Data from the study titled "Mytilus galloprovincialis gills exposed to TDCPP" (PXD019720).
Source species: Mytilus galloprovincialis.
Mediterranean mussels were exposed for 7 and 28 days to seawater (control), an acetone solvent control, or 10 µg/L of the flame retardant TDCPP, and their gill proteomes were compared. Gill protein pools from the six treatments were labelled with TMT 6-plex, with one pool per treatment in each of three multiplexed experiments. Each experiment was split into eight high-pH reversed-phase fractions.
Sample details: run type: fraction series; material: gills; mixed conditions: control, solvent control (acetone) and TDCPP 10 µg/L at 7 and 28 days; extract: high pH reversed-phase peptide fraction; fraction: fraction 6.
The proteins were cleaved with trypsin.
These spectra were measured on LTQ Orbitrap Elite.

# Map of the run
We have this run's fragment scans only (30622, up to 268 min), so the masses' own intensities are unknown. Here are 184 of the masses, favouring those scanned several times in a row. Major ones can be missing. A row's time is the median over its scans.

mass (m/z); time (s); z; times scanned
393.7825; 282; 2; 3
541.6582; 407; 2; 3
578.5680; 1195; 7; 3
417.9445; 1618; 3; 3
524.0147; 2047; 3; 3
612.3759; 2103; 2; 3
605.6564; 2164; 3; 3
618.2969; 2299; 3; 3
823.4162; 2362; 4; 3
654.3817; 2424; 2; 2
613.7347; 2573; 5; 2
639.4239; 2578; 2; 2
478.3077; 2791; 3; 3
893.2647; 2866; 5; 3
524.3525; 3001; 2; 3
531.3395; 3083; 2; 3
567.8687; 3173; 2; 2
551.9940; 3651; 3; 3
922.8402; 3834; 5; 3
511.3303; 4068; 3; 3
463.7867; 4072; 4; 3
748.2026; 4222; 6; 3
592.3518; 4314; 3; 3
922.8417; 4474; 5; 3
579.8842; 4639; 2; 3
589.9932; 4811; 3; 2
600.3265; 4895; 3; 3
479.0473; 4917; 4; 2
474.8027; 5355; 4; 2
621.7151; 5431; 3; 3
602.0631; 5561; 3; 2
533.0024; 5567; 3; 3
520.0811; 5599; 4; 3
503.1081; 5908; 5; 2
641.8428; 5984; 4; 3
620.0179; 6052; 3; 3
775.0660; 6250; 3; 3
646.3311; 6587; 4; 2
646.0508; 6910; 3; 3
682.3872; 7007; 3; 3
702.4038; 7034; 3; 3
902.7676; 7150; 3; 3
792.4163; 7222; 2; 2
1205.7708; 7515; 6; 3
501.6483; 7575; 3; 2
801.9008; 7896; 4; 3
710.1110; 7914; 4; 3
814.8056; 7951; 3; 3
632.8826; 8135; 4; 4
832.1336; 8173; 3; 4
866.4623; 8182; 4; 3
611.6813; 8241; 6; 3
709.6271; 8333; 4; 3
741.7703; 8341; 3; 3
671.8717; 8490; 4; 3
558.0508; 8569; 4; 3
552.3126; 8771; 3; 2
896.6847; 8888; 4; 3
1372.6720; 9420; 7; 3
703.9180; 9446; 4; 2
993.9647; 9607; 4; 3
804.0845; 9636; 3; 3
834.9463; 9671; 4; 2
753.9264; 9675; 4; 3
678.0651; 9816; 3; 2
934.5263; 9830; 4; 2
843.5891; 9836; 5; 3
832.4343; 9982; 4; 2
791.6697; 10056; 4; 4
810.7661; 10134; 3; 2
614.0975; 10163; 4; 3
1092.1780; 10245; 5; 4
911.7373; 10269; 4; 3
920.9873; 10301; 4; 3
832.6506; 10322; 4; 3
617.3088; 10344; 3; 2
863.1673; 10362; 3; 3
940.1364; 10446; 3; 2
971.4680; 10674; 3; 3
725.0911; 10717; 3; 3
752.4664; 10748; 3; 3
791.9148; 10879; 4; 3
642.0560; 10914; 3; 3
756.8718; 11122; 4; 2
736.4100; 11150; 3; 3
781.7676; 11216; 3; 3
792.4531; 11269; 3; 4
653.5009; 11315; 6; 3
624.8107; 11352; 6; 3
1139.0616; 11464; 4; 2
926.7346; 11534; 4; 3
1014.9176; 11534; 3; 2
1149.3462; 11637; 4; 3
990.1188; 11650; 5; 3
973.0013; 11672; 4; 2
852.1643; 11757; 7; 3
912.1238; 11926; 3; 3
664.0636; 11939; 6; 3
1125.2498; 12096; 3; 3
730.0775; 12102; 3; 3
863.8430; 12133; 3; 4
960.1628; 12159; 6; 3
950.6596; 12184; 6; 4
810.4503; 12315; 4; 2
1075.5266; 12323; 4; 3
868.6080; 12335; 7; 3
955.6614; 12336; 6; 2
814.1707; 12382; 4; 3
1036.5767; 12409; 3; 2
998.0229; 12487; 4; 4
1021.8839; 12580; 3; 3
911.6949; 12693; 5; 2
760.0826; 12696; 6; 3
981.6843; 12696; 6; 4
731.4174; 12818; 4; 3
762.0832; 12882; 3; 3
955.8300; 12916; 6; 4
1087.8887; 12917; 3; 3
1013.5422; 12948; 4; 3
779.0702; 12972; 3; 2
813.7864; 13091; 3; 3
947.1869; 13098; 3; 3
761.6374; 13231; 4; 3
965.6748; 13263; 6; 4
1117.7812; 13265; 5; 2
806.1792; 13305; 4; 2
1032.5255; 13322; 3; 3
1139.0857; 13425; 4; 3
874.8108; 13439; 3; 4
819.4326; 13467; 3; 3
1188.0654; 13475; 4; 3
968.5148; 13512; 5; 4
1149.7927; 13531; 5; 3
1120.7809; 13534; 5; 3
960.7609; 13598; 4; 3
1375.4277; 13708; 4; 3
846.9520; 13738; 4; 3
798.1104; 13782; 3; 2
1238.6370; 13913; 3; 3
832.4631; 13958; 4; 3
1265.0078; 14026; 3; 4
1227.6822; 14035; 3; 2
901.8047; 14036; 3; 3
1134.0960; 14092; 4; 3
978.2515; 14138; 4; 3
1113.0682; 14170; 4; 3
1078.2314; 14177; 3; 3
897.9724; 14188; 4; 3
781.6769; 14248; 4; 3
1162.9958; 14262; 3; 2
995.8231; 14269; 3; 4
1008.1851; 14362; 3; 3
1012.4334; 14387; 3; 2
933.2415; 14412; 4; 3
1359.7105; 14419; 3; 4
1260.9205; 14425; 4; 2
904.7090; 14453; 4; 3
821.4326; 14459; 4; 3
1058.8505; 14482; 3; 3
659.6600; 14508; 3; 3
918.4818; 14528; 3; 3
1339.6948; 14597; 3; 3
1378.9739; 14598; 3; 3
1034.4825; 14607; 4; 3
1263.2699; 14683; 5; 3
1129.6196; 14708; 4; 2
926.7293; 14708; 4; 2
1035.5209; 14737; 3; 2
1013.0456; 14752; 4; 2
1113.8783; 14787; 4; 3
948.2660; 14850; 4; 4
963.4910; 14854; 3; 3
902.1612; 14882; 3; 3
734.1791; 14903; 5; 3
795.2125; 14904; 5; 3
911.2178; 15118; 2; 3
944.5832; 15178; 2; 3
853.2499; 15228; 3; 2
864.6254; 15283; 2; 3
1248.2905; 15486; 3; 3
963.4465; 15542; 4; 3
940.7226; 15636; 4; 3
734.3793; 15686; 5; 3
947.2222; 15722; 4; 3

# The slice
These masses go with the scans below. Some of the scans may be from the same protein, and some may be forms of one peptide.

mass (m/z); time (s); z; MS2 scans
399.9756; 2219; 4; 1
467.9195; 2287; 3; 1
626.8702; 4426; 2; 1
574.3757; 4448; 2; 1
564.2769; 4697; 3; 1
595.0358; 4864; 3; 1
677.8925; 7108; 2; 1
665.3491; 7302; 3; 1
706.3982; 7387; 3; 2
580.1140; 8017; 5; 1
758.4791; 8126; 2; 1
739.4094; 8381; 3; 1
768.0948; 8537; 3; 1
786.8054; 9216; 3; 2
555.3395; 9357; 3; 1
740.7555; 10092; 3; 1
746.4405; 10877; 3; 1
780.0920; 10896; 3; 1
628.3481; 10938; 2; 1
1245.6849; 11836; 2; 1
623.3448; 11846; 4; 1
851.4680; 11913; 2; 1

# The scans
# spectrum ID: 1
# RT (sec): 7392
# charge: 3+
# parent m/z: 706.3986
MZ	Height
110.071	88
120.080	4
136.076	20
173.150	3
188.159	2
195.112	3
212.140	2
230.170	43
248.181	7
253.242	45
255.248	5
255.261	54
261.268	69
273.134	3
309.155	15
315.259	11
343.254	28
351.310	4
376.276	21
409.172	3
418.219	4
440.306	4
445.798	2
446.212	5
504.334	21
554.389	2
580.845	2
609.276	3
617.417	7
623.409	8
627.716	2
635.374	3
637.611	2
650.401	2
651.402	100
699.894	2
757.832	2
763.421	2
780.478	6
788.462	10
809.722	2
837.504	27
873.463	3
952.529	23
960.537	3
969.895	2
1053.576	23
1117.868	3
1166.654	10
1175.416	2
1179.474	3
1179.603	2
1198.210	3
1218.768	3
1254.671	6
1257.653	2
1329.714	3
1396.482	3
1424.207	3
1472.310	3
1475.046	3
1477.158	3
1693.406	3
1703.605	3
Peptide call: [TMT6plex]-IPPNHYLTN[Deamidated]GYIQK[TMT6plex]
Probability correct: 99%
Identified fragments:
ion	m/z
imm H	110.071
imm Y	136.076
internal PP	195.112
intact tag	230.170
internal PPN	309.155
a1	315.259
b1	343.254
y1	376.276
b2	440.306
internal PPNH	446.212
y2	504.334
internal PPNHY	609.276
y3	617.417
a4	623.409
b4	651.402
y4	780.478
b5	788.462
y5	837.504
y6	952.529
y7	1053.576
y8	1166.654
y9	1329.714

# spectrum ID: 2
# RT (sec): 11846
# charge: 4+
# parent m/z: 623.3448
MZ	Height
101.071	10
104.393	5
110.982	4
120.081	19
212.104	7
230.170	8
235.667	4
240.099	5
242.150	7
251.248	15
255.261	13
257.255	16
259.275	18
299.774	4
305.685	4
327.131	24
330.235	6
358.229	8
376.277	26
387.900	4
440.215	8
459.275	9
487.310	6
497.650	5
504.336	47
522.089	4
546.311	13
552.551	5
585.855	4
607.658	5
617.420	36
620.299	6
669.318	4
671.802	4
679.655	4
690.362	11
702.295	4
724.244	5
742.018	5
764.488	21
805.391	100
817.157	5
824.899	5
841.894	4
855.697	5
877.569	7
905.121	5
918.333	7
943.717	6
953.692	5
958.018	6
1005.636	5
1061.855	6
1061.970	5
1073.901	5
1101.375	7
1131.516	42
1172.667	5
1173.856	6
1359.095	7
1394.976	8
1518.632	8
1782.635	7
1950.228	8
Peptide call: [TMT6plex]-QTSSGDPNDLIQQLFIQK[TMT6plex]
Probability correct: 99%
Identified fragments:
ion	m/z
imm Q	101.071
imm F	120.081
internal PN	212.104
intact tag	230.170
internal IQ	242.150
internal DPN	327.131
a1	330.235
b1	358.229
y1	376.277
internal PNDL	440.215
b2	459.275
y2-NH3	487.310
y2	504.336
b3	546.311
y3	617.420
b5	690.362
y4	764.488
b6	805.391
y5	877.569
y6	1005.636
b9	1131.516

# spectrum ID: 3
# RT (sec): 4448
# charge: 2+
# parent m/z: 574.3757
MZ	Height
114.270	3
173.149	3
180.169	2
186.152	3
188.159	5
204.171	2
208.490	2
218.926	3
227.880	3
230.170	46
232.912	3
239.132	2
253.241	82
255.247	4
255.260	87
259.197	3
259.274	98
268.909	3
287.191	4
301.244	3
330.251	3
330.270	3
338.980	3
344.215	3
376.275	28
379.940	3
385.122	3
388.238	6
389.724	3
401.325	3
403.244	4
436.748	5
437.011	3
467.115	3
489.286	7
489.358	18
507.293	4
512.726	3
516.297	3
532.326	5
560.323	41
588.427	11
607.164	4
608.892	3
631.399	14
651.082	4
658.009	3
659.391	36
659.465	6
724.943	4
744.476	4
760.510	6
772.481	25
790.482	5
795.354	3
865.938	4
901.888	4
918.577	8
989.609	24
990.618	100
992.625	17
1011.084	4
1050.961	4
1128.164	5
Peptide call: [TMT6plex]-GTTAVLK[TMT6plex]
Probability correct: 99%
Identified fragments:
ion	m/z
intact tag	230.170
a1	259.197
b1	287.191
y1	376.275
b2	388.238
b3	489.286
y2	489.358
a4	532.326
b4	560.323
y3	588.427
a5	631.399
b5	659.391
y4	659.465
a6	744.476
y5	760.510
b6	772.481

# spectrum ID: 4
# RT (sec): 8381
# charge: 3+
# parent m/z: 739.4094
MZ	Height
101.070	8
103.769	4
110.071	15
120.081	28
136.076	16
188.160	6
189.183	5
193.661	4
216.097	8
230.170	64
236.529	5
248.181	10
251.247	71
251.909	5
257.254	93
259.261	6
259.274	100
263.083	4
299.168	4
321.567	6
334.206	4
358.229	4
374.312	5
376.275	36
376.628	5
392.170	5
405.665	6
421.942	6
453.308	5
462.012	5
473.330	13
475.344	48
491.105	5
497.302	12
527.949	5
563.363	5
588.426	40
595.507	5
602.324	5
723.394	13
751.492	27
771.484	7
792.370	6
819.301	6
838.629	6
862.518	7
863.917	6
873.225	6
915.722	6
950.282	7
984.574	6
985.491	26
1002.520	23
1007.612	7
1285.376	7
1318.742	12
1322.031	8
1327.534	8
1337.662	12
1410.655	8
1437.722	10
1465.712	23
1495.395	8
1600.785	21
Peptide call: [TMT6plex]-GARPEFDFTSQYIVK[TMT6plex]
Probability correct: 99%
Identified fragments:
ion	m/z
imm Q	101.070
imm F	120.081
imm Y	136.076
intact tag	230.170
b2	358.229
y1	376.275
y2	475.344
b3-NH3	497.302
y3	588.426
b5-NH3	723.394
y4	751.492
y5-NH3	862.518
b7-NH3	985.491
b7	1002.520
b10	1337.662
a11	1437.722
b11	1465.712

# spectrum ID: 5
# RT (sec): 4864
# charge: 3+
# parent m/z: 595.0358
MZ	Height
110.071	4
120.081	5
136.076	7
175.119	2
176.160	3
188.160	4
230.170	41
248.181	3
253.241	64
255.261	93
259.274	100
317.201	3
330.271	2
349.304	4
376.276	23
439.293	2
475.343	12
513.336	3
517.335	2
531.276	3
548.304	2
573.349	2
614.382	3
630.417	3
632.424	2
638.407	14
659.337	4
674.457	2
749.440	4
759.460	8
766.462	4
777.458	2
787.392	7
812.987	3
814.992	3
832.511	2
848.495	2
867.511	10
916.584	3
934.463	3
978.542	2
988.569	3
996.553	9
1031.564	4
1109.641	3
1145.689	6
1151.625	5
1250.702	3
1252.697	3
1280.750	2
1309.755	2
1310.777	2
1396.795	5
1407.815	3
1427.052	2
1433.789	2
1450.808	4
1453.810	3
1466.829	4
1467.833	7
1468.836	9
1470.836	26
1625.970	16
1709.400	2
Peptide call: [TMT6plex]-SK[TMT6plex]IETQYVK[TMT6plex]
Probability correct: 99%
Identified fragments:
ion	m/z
imm Y	136.076
intact tag	230.170
b1	317.201
y1	376.276
y2	475.343
b6++	573.349
y3	638.407
b2	674.457
y4-NH3	749.440
y4	766.462
y5	867.511
b4	916.584
y6-H2O	978.542
y6	996.553
y7	1109.641
b6	1145.689
b8	1407.815

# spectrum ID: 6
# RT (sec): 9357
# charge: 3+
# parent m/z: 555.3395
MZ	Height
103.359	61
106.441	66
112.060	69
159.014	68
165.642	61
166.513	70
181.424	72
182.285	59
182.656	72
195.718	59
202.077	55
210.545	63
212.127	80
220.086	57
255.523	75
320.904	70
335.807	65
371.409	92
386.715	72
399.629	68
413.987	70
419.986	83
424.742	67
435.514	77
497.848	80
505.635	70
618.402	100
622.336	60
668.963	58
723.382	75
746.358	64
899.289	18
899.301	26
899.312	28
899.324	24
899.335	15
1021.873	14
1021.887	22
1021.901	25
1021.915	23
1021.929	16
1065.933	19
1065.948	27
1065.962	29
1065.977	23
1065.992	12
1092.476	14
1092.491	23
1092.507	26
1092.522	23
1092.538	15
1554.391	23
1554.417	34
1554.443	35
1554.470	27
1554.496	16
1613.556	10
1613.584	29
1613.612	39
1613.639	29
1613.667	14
Peptide call: [TMT6plex]-TGAYTIPILEK[TMT6plex]
Probability correct: 90%
Identified fragments:
ion	m/z
y3	618.402
b4	622.336
b5	723.382

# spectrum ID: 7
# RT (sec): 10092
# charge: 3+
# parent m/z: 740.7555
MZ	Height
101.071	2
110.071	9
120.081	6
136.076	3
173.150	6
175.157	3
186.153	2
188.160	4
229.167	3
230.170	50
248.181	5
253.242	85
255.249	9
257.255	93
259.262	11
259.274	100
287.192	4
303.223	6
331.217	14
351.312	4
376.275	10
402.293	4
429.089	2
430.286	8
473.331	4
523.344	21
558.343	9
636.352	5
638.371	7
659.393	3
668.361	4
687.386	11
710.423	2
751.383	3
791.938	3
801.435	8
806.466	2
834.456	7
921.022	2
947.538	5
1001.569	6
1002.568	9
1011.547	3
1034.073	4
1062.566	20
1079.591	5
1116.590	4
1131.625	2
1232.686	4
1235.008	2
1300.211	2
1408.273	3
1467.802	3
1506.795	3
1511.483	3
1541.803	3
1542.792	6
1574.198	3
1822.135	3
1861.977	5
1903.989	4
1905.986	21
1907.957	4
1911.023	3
Peptide call: [TMT6plex]-TVQEFLDK[TMT6plex]YDFK[TMT6plex]
Probability correct: 99%
Identified fragments:
ion	m/z
imm Q	101.071
imm F	120.081
imm Y	136.076
intact tag	230.170
a1	303.223
b1	331.217
y1	376.275
a2	402.293
b2	430.286
y2	523.344
b3	558.343
internal DK[TMT6plex]Y	636.352
y3	638.371
a4	659.393
b4	687.386
internal DK[TMT6plex]YD	751.383
y4	801.435
b5	834.456
b6	947.538
b7	1062.566

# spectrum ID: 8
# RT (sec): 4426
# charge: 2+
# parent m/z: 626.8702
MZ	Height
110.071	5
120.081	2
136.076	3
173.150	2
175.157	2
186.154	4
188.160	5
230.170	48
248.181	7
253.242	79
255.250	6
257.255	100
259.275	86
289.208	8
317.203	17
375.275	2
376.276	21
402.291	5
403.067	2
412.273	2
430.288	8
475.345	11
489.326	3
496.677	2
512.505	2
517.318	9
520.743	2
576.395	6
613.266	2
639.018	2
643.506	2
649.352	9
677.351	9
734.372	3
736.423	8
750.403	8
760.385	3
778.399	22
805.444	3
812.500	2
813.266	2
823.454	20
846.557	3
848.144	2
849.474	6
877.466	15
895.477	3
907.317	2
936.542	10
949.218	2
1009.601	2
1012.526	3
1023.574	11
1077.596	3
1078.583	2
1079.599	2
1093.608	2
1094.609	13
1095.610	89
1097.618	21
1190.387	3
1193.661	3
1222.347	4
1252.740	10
Peptide call: [TMT6plex]-SLSC[Carbamidomethyl]TVK[TMT6plex]
Probability correct: 99%
Identified fragments:
ion	m/z
intact tag	230.170
a1	289.208
b1	317.203
y1	376.276
a2	402.291
b2-H2O	412.273
b2	430.288
y2	475.345
a3	489.326
b3	517.318
y3	576.395
a4	649.352
b4	677.351
y4	736.423
a5	750.403
b5-H2O	760.385
b5	778.399
y5-H2O	805.444
y5	823.454
a6	849.474
b6	877.466
y6	936.542
parent	1252.740

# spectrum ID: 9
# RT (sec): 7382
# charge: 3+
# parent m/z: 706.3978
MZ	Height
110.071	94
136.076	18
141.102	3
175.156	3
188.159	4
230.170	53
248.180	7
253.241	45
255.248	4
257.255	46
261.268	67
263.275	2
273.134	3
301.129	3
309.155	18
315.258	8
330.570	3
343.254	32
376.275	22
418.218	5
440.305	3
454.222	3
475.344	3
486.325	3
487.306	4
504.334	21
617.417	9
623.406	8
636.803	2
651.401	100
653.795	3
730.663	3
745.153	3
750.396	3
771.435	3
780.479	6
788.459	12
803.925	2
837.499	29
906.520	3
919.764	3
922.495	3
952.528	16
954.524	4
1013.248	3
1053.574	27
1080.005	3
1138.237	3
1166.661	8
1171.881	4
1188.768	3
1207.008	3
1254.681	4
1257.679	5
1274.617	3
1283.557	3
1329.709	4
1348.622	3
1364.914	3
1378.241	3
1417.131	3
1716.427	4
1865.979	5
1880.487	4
The same precursor as scan 1 and at about the same time. Shared peaks include scan 1's y1, y2, y3, y4, y5, y6, y7 and y8.
Peptide call: [TMT6plex]-IPPNHYLTN[Deamidated]GYIQK[TMT6plex]
Probability correct: 99%
Identified fragments:
ion	m/z
imm H	110.071
imm Y	136.076
intact tag	230.170
internal HY-CO	273.134
internal HY	301.129
internal PPN	309.155
a1	315.258
b1	343.254
y1	376.275
b2	440.305
y2-H2O	486.325
y2-NH3	487.306
y2	504.334
y3	617.417
a4	623.406
b4	651.401
b5-NH3	771.435
y4	780.479
b5	788.459
y5	837.499
y6	952.528
y7	1053.574
y8	1166.661

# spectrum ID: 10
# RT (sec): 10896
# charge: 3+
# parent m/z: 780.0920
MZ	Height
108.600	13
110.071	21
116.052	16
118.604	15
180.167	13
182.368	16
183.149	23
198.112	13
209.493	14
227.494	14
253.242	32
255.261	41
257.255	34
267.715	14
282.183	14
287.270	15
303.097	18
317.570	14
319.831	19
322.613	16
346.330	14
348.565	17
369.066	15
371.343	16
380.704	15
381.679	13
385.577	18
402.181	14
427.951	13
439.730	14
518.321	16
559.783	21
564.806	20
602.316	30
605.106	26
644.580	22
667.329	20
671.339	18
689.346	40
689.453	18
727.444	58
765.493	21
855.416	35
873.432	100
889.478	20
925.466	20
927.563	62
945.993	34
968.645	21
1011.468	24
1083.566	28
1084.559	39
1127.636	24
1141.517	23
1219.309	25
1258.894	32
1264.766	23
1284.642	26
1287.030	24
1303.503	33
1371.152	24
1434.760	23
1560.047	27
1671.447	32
Peptide call: [TMT6plex]-GWESPSPIQEASIPIALTGR
Probability correct: 90%
Identified fragments:
ion	m/z
internal PIA	282.183
b3	602.316
b4-H2O	671.339
b4	689.346
y7	727.444
b6-H2O	855.416
b6	873.432
y9	927.563
b8	1083.566
y11	1127.636

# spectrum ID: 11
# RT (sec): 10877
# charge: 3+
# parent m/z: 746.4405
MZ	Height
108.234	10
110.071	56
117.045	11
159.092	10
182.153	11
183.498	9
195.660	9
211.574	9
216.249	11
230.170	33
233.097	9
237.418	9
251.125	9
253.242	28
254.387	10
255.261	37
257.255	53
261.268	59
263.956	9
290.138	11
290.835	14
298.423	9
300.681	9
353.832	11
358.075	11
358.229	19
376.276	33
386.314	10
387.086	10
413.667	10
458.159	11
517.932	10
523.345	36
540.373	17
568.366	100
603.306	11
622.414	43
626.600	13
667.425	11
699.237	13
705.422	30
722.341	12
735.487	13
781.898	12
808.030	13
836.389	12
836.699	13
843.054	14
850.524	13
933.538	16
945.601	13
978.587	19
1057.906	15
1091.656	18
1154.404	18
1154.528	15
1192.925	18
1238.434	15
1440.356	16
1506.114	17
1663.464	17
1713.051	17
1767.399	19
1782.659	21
Peptide call: [TMT6plex]-QPLHVENVLQDIVFK[TMT6plex]
Probability correct: 99%
Identified fragments:
ion	m/z
imm H	110.071
intact tag	230.170
b1	358.229
y1	376.276
y2	523.345
a3	540.373
b3	568.366
y3	622.414
b4	705.422
y5	850.524
b6	933.538
y6	978.587

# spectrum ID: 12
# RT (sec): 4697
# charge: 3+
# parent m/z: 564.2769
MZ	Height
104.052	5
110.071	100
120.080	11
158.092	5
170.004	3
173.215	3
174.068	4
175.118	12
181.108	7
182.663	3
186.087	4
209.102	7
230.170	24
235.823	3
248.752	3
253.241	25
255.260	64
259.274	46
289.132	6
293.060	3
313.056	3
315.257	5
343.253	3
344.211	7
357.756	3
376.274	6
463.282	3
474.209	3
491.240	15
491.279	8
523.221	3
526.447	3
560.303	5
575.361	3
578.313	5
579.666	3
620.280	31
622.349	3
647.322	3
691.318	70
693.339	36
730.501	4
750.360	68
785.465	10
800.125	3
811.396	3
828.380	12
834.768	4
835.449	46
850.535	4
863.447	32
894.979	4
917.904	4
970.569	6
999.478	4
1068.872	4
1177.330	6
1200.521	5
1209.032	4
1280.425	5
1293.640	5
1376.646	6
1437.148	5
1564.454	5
Peptide call: [TMT6plex]-GGFSDGLHAEGGAMR
Probability correct: 99%
Identified fragments:
ion	m/z
imm M	104.052
imm H	110.071
imm F	120.080
y1-NH3	158.092
y1	175.118
internal GGA	186.087
y4-NH3++	209.102
intact tag	230.170
y2-NH3	289.132
b2	344.211
a3	463.282
y5-NH3	474.209
y5	491.240
b3	491.279
b4-H2O	560.303
b4	578.313
y6	620.280
y7	691.318
b5	693.339
b6	750.360
y8	828.380
a7	835.449
b7	863.447

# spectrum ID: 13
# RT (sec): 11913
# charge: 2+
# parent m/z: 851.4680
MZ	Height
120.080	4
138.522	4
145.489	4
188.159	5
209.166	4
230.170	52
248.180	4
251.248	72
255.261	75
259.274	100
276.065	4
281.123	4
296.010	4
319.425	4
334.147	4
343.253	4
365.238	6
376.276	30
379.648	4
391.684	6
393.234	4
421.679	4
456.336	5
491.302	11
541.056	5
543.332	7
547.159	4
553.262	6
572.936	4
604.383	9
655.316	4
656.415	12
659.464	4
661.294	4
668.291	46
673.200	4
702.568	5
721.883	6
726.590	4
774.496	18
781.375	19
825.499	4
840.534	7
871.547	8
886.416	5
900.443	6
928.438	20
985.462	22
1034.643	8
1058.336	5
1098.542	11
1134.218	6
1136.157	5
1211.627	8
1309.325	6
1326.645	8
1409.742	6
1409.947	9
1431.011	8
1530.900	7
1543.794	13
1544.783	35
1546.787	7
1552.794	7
Peptide call: [TMT6plex]-YC[Carbamidomethyl]DLFGILDK[TMT6plex]
Probability correct: 99%
Identified fragments:
ion	m/z
imm F	120.080
intact tag	230.170
a1	365.238
y1	376.276
b1	393.234
y2	491.302
b2	553.262
y3	604.383
b3	668.291
y5	774.496
b4	781.375
a5	900.443
b5	928.438
b6	985.462
y7	1034.643
b7	1098.542
b8	1211.627
b9	1326.645

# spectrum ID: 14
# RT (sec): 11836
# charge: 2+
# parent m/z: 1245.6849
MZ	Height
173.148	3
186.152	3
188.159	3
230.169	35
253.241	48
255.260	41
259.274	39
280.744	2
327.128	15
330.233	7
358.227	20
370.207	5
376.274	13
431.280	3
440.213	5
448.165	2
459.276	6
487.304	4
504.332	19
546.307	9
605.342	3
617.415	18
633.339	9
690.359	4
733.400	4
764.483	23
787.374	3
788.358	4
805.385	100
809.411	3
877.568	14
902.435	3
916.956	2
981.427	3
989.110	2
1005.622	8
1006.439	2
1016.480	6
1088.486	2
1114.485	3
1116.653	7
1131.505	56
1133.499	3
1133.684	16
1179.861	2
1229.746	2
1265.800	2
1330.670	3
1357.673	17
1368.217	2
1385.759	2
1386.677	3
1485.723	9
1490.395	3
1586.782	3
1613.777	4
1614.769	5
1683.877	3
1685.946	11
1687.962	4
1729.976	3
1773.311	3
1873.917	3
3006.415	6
Same neutral mass as scan 2, at another charge and at about the same time. Recurring here: that scan's b6, b9, y1, y2, y3, y4, y5 and y6.
Peptide call: [TMT6plex]-QTSSGDPNDLIQQLFIQK[TMT6plex]
Probability correct: 99%
Identified fragments:
ion	m/z
intact tag	230.169
internal DPN	327.128
a1	330.233
b1	358.227
internal IQQ	370.207
y1	376.274
a2	431.280
internal PNDL	440.213
b2	459.276
y2-NH3	487.304
y2	504.332
b3	546.307
a4	605.342
y3	617.415
b4	633.339
b5	690.359
y4	764.483
b6-H2O	787.374
b6-NH3	788.358
b6	805.385
y5	877.568
b7	902.435
y6	1005.622
b8	1016.480
b9-NH3	1114.485
y7-NH3	1116.653
b9	1131.505
y7	1133.684
y8-NH3	1229.746
b11	1357.673
b12	1485.723
b13	1613.777
b13 13C	1614.769

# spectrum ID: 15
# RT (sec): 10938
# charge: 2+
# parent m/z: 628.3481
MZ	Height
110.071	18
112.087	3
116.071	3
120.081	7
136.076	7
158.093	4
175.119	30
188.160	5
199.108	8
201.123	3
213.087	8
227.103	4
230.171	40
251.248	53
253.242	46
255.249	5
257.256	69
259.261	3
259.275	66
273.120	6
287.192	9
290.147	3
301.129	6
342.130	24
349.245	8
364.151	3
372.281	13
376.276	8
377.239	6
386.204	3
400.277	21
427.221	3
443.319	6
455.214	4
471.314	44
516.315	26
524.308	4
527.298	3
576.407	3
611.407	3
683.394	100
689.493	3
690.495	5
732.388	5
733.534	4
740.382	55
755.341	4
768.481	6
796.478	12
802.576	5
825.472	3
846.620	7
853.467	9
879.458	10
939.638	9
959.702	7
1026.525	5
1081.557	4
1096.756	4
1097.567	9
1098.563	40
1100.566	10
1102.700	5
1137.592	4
Peptide call: [TMT6plex]-FFTDLLDR
Probability correct: 99%
Identified fragments:
ion	m/z
imm R-NH3	112.087
imm F	120.081
y1-NH3	158.093
y1	175.119
intact tag	230.171
y2-NH3	273.120
y2	290.147
a1	349.245
b1	377.239
y3-NH3	386.204
y4	516.315
b2	524.308
y6	732.388
b4	740.382
a5	825.472
b5	853.467
y7	879.458

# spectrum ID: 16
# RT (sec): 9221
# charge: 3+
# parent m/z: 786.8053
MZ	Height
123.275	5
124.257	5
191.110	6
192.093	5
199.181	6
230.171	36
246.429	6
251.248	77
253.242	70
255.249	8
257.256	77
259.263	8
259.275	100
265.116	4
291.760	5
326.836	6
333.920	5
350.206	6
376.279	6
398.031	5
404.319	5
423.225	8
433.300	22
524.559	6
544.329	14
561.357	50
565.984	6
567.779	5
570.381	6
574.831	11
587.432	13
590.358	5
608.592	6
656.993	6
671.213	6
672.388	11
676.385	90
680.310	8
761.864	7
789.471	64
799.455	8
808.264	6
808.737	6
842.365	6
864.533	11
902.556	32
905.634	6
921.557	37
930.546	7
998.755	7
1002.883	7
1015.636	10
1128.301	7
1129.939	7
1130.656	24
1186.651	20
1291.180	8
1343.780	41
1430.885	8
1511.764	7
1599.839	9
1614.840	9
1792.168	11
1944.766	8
Peptide call: [TMT6plex]-K[TMT6plex]YNGPPLDILIDQGK[TMT6plex]
Probability correct: 99%
Identified fragments:
ion	m/z
intact tag	230.171
y1	376.279
internal PPLD	423.225
y2	433.300
y3-NH3	544.329
y3	561.357
b1	587.432
b8++	672.388
y4	676.385
y5	789.471
b3	864.533
y6	902.556
b4	921.557
y7	1015.636
y8	1130.656
b8	1343.780

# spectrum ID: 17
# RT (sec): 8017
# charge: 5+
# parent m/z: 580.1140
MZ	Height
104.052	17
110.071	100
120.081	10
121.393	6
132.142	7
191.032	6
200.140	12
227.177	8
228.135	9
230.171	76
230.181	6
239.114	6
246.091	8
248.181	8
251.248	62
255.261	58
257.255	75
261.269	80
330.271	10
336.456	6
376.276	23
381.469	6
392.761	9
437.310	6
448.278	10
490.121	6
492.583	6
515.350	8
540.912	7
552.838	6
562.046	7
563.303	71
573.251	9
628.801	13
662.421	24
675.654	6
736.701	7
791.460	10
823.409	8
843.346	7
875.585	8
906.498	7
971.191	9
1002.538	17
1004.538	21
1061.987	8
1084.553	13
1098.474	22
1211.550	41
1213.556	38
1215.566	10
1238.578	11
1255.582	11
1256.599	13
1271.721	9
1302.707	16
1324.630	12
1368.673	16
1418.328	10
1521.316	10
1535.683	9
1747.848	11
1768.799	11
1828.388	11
Peptide call: [TMT6plex]-AFDK[TMT6plex]HMNLILGDC[Carbamidomethyl]DEFRK[TMT6plex]
Probability correct: 90%
Identified fragments:
ion	m/z
imm M	104.052
imm H	110.071
imm F	120.081
intact tag	230.171
y1	376.276
b2	448.278
y2-NH3	515.350
b3	563.303
y3-NH3	662.421
y4-NH3	791.460
y5-NH3	906.498
y8-NH3	1238.578
y8	1255.582
b7	1302.707
y9	1368.673

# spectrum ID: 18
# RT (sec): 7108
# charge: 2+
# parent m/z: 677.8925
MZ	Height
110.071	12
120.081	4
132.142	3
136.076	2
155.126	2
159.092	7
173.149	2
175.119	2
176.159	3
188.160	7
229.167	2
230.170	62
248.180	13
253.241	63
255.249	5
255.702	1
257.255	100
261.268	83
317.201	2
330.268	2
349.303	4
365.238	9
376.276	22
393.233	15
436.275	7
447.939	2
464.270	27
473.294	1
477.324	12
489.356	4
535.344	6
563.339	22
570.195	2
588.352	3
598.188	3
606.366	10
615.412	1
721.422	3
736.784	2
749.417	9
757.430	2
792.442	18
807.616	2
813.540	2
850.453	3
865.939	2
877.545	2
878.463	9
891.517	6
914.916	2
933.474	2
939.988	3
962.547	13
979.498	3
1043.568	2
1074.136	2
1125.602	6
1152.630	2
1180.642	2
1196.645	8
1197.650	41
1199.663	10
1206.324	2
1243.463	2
Peptide call: [TMT6plex]-YAVWETK[TMT6plex]
Probability correct: 99%
Identified fragments:
ion	m/z
imm Y	136.076
imm W	159.092
intact tag	230.170
a1	365.238
y1	376.276
b1	393.233
a2	436.275
b2	464.270
y2	477.324
a3	535.344
b3	563.339
y3-H2O	588.352
y3	606.366
a4	721.422
b4	749.417
y4	792.442
b5	878.463
y5	891.517
y6	962.547
b6	979.498

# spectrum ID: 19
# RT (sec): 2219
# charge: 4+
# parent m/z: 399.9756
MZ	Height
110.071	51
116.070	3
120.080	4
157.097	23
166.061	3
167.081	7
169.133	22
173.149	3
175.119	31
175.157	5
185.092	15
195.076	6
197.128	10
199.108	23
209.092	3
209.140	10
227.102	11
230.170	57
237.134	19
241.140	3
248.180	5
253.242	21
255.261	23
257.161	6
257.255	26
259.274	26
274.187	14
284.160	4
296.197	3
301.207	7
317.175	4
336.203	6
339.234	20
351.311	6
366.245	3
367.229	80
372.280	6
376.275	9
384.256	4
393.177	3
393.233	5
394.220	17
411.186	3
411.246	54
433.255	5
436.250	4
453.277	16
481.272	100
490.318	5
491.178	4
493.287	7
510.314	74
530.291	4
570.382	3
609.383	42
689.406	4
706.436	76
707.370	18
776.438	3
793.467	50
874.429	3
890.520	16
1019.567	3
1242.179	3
Peptide call: [TMT6plex]-HNPEPSPVVHVR
Probability correct: 99%
Identified fragments:
ion	m/z
imm H	110.071
internal PS-CO	157.097
internal PS-H2O	167.081
internal PV-CO	169.133
y1	175.119
internal PS	185.092
internal PV	197.128
internal PE-CO	199.108
internal PE-H2O	209.092
internal VH-CO	209.140
internal PE	227.102
intact tag	230.170
internal VH	237.134
b2++	241.140
y2-NH3	257.161
y2	274.187
internal SPV	284.160
internal PVV	296.197
internal VVH	336.203
a1	339.234
b1	367.229
y3-H2O	393.233
y3-NH3	394.220
internal PEPS	411.186
y3	411.246
internal PVVH	433.255
a2	453.277
b2	481.272
y4-NH3	493.287
y4	510.314
y5	609.383
y6-NH3	689.406
y6	706.436
b4	707.370
y7-NH3	776.438
y7	793.467
b6-NH3	874.429
y8	890.520
y9	1019.567

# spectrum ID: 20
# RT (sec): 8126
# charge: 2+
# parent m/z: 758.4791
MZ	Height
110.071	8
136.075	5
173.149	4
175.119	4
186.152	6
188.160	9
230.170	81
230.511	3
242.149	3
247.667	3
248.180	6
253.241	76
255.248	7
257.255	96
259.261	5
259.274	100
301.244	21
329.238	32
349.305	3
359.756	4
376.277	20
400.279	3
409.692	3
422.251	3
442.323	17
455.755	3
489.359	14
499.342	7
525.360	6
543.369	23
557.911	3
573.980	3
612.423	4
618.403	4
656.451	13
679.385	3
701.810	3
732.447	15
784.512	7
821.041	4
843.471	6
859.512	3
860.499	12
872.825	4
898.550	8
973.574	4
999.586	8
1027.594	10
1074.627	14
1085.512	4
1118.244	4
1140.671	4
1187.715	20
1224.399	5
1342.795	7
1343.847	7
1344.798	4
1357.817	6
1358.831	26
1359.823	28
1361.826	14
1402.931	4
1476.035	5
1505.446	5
Peptide call: [TMT6plex]-VLTLQNELK[TMT6plex]
Probability correct: 99%
Identified fragments:
ion	m/z
intact tag	230.170
a1	301.244
b1	329.238
y1	376.277
b2	442.323
y2	489.359
b3-H2O	525.360
b3	543.369
y3	618.403
b4	656.451
y4	732.447
b5	784.512
y5-NH3	843.471
y5	860.499
b6	898.550
y6	973.574
b7	1027.594
y7	1074.627
b8	1140.671
y8	1187.715

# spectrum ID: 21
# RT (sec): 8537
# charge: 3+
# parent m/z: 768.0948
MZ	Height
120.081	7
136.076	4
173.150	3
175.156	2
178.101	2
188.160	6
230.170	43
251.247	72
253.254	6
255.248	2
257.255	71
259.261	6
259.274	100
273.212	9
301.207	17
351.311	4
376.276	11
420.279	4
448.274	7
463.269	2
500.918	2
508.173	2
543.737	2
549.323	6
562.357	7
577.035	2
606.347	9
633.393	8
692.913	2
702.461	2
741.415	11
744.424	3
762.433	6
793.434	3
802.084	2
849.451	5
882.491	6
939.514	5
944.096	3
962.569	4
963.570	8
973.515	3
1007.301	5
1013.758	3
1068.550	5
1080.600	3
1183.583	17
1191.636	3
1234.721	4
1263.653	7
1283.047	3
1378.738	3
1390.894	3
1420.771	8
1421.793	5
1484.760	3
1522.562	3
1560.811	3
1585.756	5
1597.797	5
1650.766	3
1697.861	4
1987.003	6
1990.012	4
Peptide call: [TMT6plex]-AFTGYLGEDK[TMT6plex]EAWK[TMT6plex]
Probability correct: 99%
Identified fragments:
ion	m/z
imm F	120.081
imm Y	136.076
intact tag	230.170
a1	273.212
b1	301.207
y1	376.276
a2	420.279
b2	448.274
b3	549.323
y2	562.357
b4	606.347
y3	633.393
y4-H2O	744.424
y4	762.433
b6	882.491
b7	939.514
b8	1068.550
b9	1183.583
y6	1234.721
y8	1420.771

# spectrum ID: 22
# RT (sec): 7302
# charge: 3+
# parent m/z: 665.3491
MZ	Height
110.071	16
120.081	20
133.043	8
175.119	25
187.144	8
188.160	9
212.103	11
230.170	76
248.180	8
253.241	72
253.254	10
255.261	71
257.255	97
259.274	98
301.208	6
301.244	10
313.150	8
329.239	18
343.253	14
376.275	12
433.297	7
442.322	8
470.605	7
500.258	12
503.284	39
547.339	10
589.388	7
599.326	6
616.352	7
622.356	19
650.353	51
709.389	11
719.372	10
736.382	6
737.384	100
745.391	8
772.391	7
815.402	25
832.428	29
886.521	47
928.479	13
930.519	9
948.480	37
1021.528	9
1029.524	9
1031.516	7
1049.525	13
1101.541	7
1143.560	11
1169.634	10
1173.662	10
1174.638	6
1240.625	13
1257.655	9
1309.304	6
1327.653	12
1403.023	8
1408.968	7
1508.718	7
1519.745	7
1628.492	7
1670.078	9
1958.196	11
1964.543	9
Peptide call: [TMT6plex]-LC[Carbamidomethyl]FSPNTISEVGERR
Probability correct: 99%
Identified fragments:
ion	m/z
imm F	120.081
imm C(cam)	133.043
y1	175.119
intact tag	230.170
internal PNT	313.150
b1	343.253
y4-NH3	500.258
b2	503.284
y5-NH3	599.326
y5	616.352
a3	622.356
b3	650.353
a4	709.389
b4-H2O	719.372
b4	737.384
y6	745.391
y7-NH3	815.402
y7	832.428
y8-NH3	928.479
b6	948.480
a7	1021.528
y9-NH3	1029.524
b7-H2O	1031.516
b7	1049.525
y11-NH3	1240.625
y11	1257.655
y12-NH3	1327.653

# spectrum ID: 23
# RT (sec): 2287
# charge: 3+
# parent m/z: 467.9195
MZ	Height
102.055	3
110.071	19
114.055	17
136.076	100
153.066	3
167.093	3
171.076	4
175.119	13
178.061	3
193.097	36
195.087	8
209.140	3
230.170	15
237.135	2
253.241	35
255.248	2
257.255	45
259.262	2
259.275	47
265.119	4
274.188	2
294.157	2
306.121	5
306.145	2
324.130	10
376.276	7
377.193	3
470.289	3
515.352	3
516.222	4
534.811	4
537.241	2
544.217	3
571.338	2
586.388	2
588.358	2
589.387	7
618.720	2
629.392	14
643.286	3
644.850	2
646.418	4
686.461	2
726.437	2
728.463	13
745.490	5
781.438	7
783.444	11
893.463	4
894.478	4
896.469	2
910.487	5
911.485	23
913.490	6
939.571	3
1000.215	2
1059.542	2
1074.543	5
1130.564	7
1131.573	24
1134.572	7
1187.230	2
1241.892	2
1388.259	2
Peptide call: [Acetyl]-AGYEGHVNK[TMT6plex]R
Probability correct: 99%
Identified fragments:
ion	m/z
imm E	102.055
imm H	110.071
b1	114.055
imm Y	136.076
b2-H2O	153.066
b2	171.076
y1	175.119
intact tag	230.170
internal GHV	294.157
internal EGH-H2O	306.121
a3	306.145
internal EGH	324.130
y6++	470.289
y2-NH3	515.352
y7++	534.811
y3-NH3	629.392
y9++	644.850
y3	646.418
y4-NH3	728.463
y4	745.490
y6	939.571

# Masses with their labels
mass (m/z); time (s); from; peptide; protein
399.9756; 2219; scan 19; [TMT6plex]-HNPEPSPVVHVR; Heterogeneous nuclear ribonucleoprotein L (A0A8B6DVD9)
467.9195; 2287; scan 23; [Acetyl]-AGYEGHVNK[TMT6plex]R; Heterogeneous nuclear ribonucleoprotein L (A0A8B6DVD9)
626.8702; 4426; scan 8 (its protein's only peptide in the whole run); [TMT6plex]-SLSC[Carbamidomethyl]TVK[TMT6plex]; Suppressor of G2 allele of SKP1 (A0A8B6CGZ7) (rests on one peptide)
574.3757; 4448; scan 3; [TMT6plex]-GTTAVLK[TMT6plex]; Proteasome subunit beta (A0A8B6G181)
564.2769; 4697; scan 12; [TMT6plex]-GGFSDGLHAEGGAMR; Amine oxidase domain-containing protein (A0A8B6G0H6)
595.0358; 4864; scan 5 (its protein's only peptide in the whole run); [TMT6plex]-SK[TMT6plex]IETQYVK[TMT6plex]; Proline-serine-threonine phosphatase interacting protein 2 (A0A8B6CUU3) (rests on one peptide)
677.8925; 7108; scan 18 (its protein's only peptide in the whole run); [TMT6plex]-YAVWETK[TMT6plex]; Uncharacterized protein (A0A8B6EVL5) (rests on one peptide)
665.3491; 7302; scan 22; [TMT6plex]-LC[Carbamidomethyl]FSPNTISEVGERR; Heterogeneous nuclear ribonucleoprotein L (A0A8B6DVD9)
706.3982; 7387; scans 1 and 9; [TMT6plex]-IPPNHYLTN[Deamidated]GYIQK[TMT6plex]; Amine oxidase domain-containing protein (A0A8B6G0H6)
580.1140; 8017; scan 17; [TMT6plex]-AFDK[TMT6plex]HMNLILGDC[Carbamidomethyl]DEFRK[TMT6plex]; Sm protein B (A0A8B6BQ12)
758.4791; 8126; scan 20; [TMT6plex]-VLTLQNELK[TMT6plex]; Protein fantom (A0A8B6C3X4)
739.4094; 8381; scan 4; [TMT6plex]-GARPEFDFTSQYIVK[TMT6plex]; Protein fantom (A0A8B6C3X4)
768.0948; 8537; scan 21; [TMT6plex]-AFTGYLGEDK[TMT6plex]EAWK[TMT6plex]; S-formylglutathione hydrolase (A0A8B6ED11)
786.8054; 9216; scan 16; [TMT6plex]-K[TMT6plex]YNGPPLDILIDQGK[TMT6plex]; S-formylglutathione hydrolase (A0A8B6ED11)
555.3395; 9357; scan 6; [TMT6plex]-TGAYTIPILEK[TMT6plex]; RNA helicase (A0A126Q9D7)
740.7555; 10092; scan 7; [TMT6plex]-TVQEFLDK[TMT6plex]YDFK[TMT6plex]; Protein N-terminal asparagine amidohydrolase (A0A8B6F376)
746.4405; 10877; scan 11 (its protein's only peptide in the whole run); [TMT6plex]-QPLHVENVLQDIVFK[TMT6plex]; Enoyl reductase (ER) domain-containing protein (A0A8B6FNZ7) (rests on one peptide)
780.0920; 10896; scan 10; [TMT6plex]-GWESPSPIQEASIPIALTGR; RNA helicase (A0A126Q9D7)
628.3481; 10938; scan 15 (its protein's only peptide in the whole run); [TMT6plex]-FFTDLLDR; Hypoxanthine phosphoribosyltransferase (A0A8B6GN96) (rests on one peptide)
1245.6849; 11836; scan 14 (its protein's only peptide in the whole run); [TMT6plex]-QTSSGDPNDLIQQLFIQK[TMT6plex]; ATP synthase-coupling factor 6, mitochondrial (A0A8B6GBE6) (rests on one peptide)
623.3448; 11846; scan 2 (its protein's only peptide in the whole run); [TMT6plex]-QTSSGDPNDLIQQLFIQK[TMT6plex]; ATP synthase-coupling factor 6, mitochondrial (A0A8B6GBE6) (rests on one peptide)
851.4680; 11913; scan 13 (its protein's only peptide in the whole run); [TMT6plex]-YC[Carbamidomethyl]DLFGILDK[TMT6plex]; histidine--tRNA ligase (A0A8B6BNN2) (rests on one peptide)

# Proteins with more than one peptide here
- Scans 1, 9 and 12: 2 peptides of Amine oxidase domain-containing protein (MGAL_10B084711, A0A8B6G0H6). These scans cover residues 137-165 of its 584 residues.
- Scans 4 and 20: 2 peptides of Protein fantom (MGAL_10B072550, A0A8B6C3X4). These scans cover residues 316-324 and 643-657 of its 1366 residues.
- Scans 6 and 10: 2 peptides of RNA helicase (MGAL_10B063379, A0A126Q9D7). These scans cover residues 75-94 and 107-117 of its 443 residues.
- Scans 16 and 21: 2 peptides of S-formylglutathione hydrolase (MGAL_10B010033, A0A8B6ED11). These scans cover residues 38-51 and 61-75 of its 132 residues.
- Scans 19, 22 and 23: 3 peptides of Heterogeneous nuclear ribonucleoprotein L (MGAL_10B087621, A0A8B6DVD9). These scans cover residues 2-11, 25-36 and 595-609 of its 628 residues.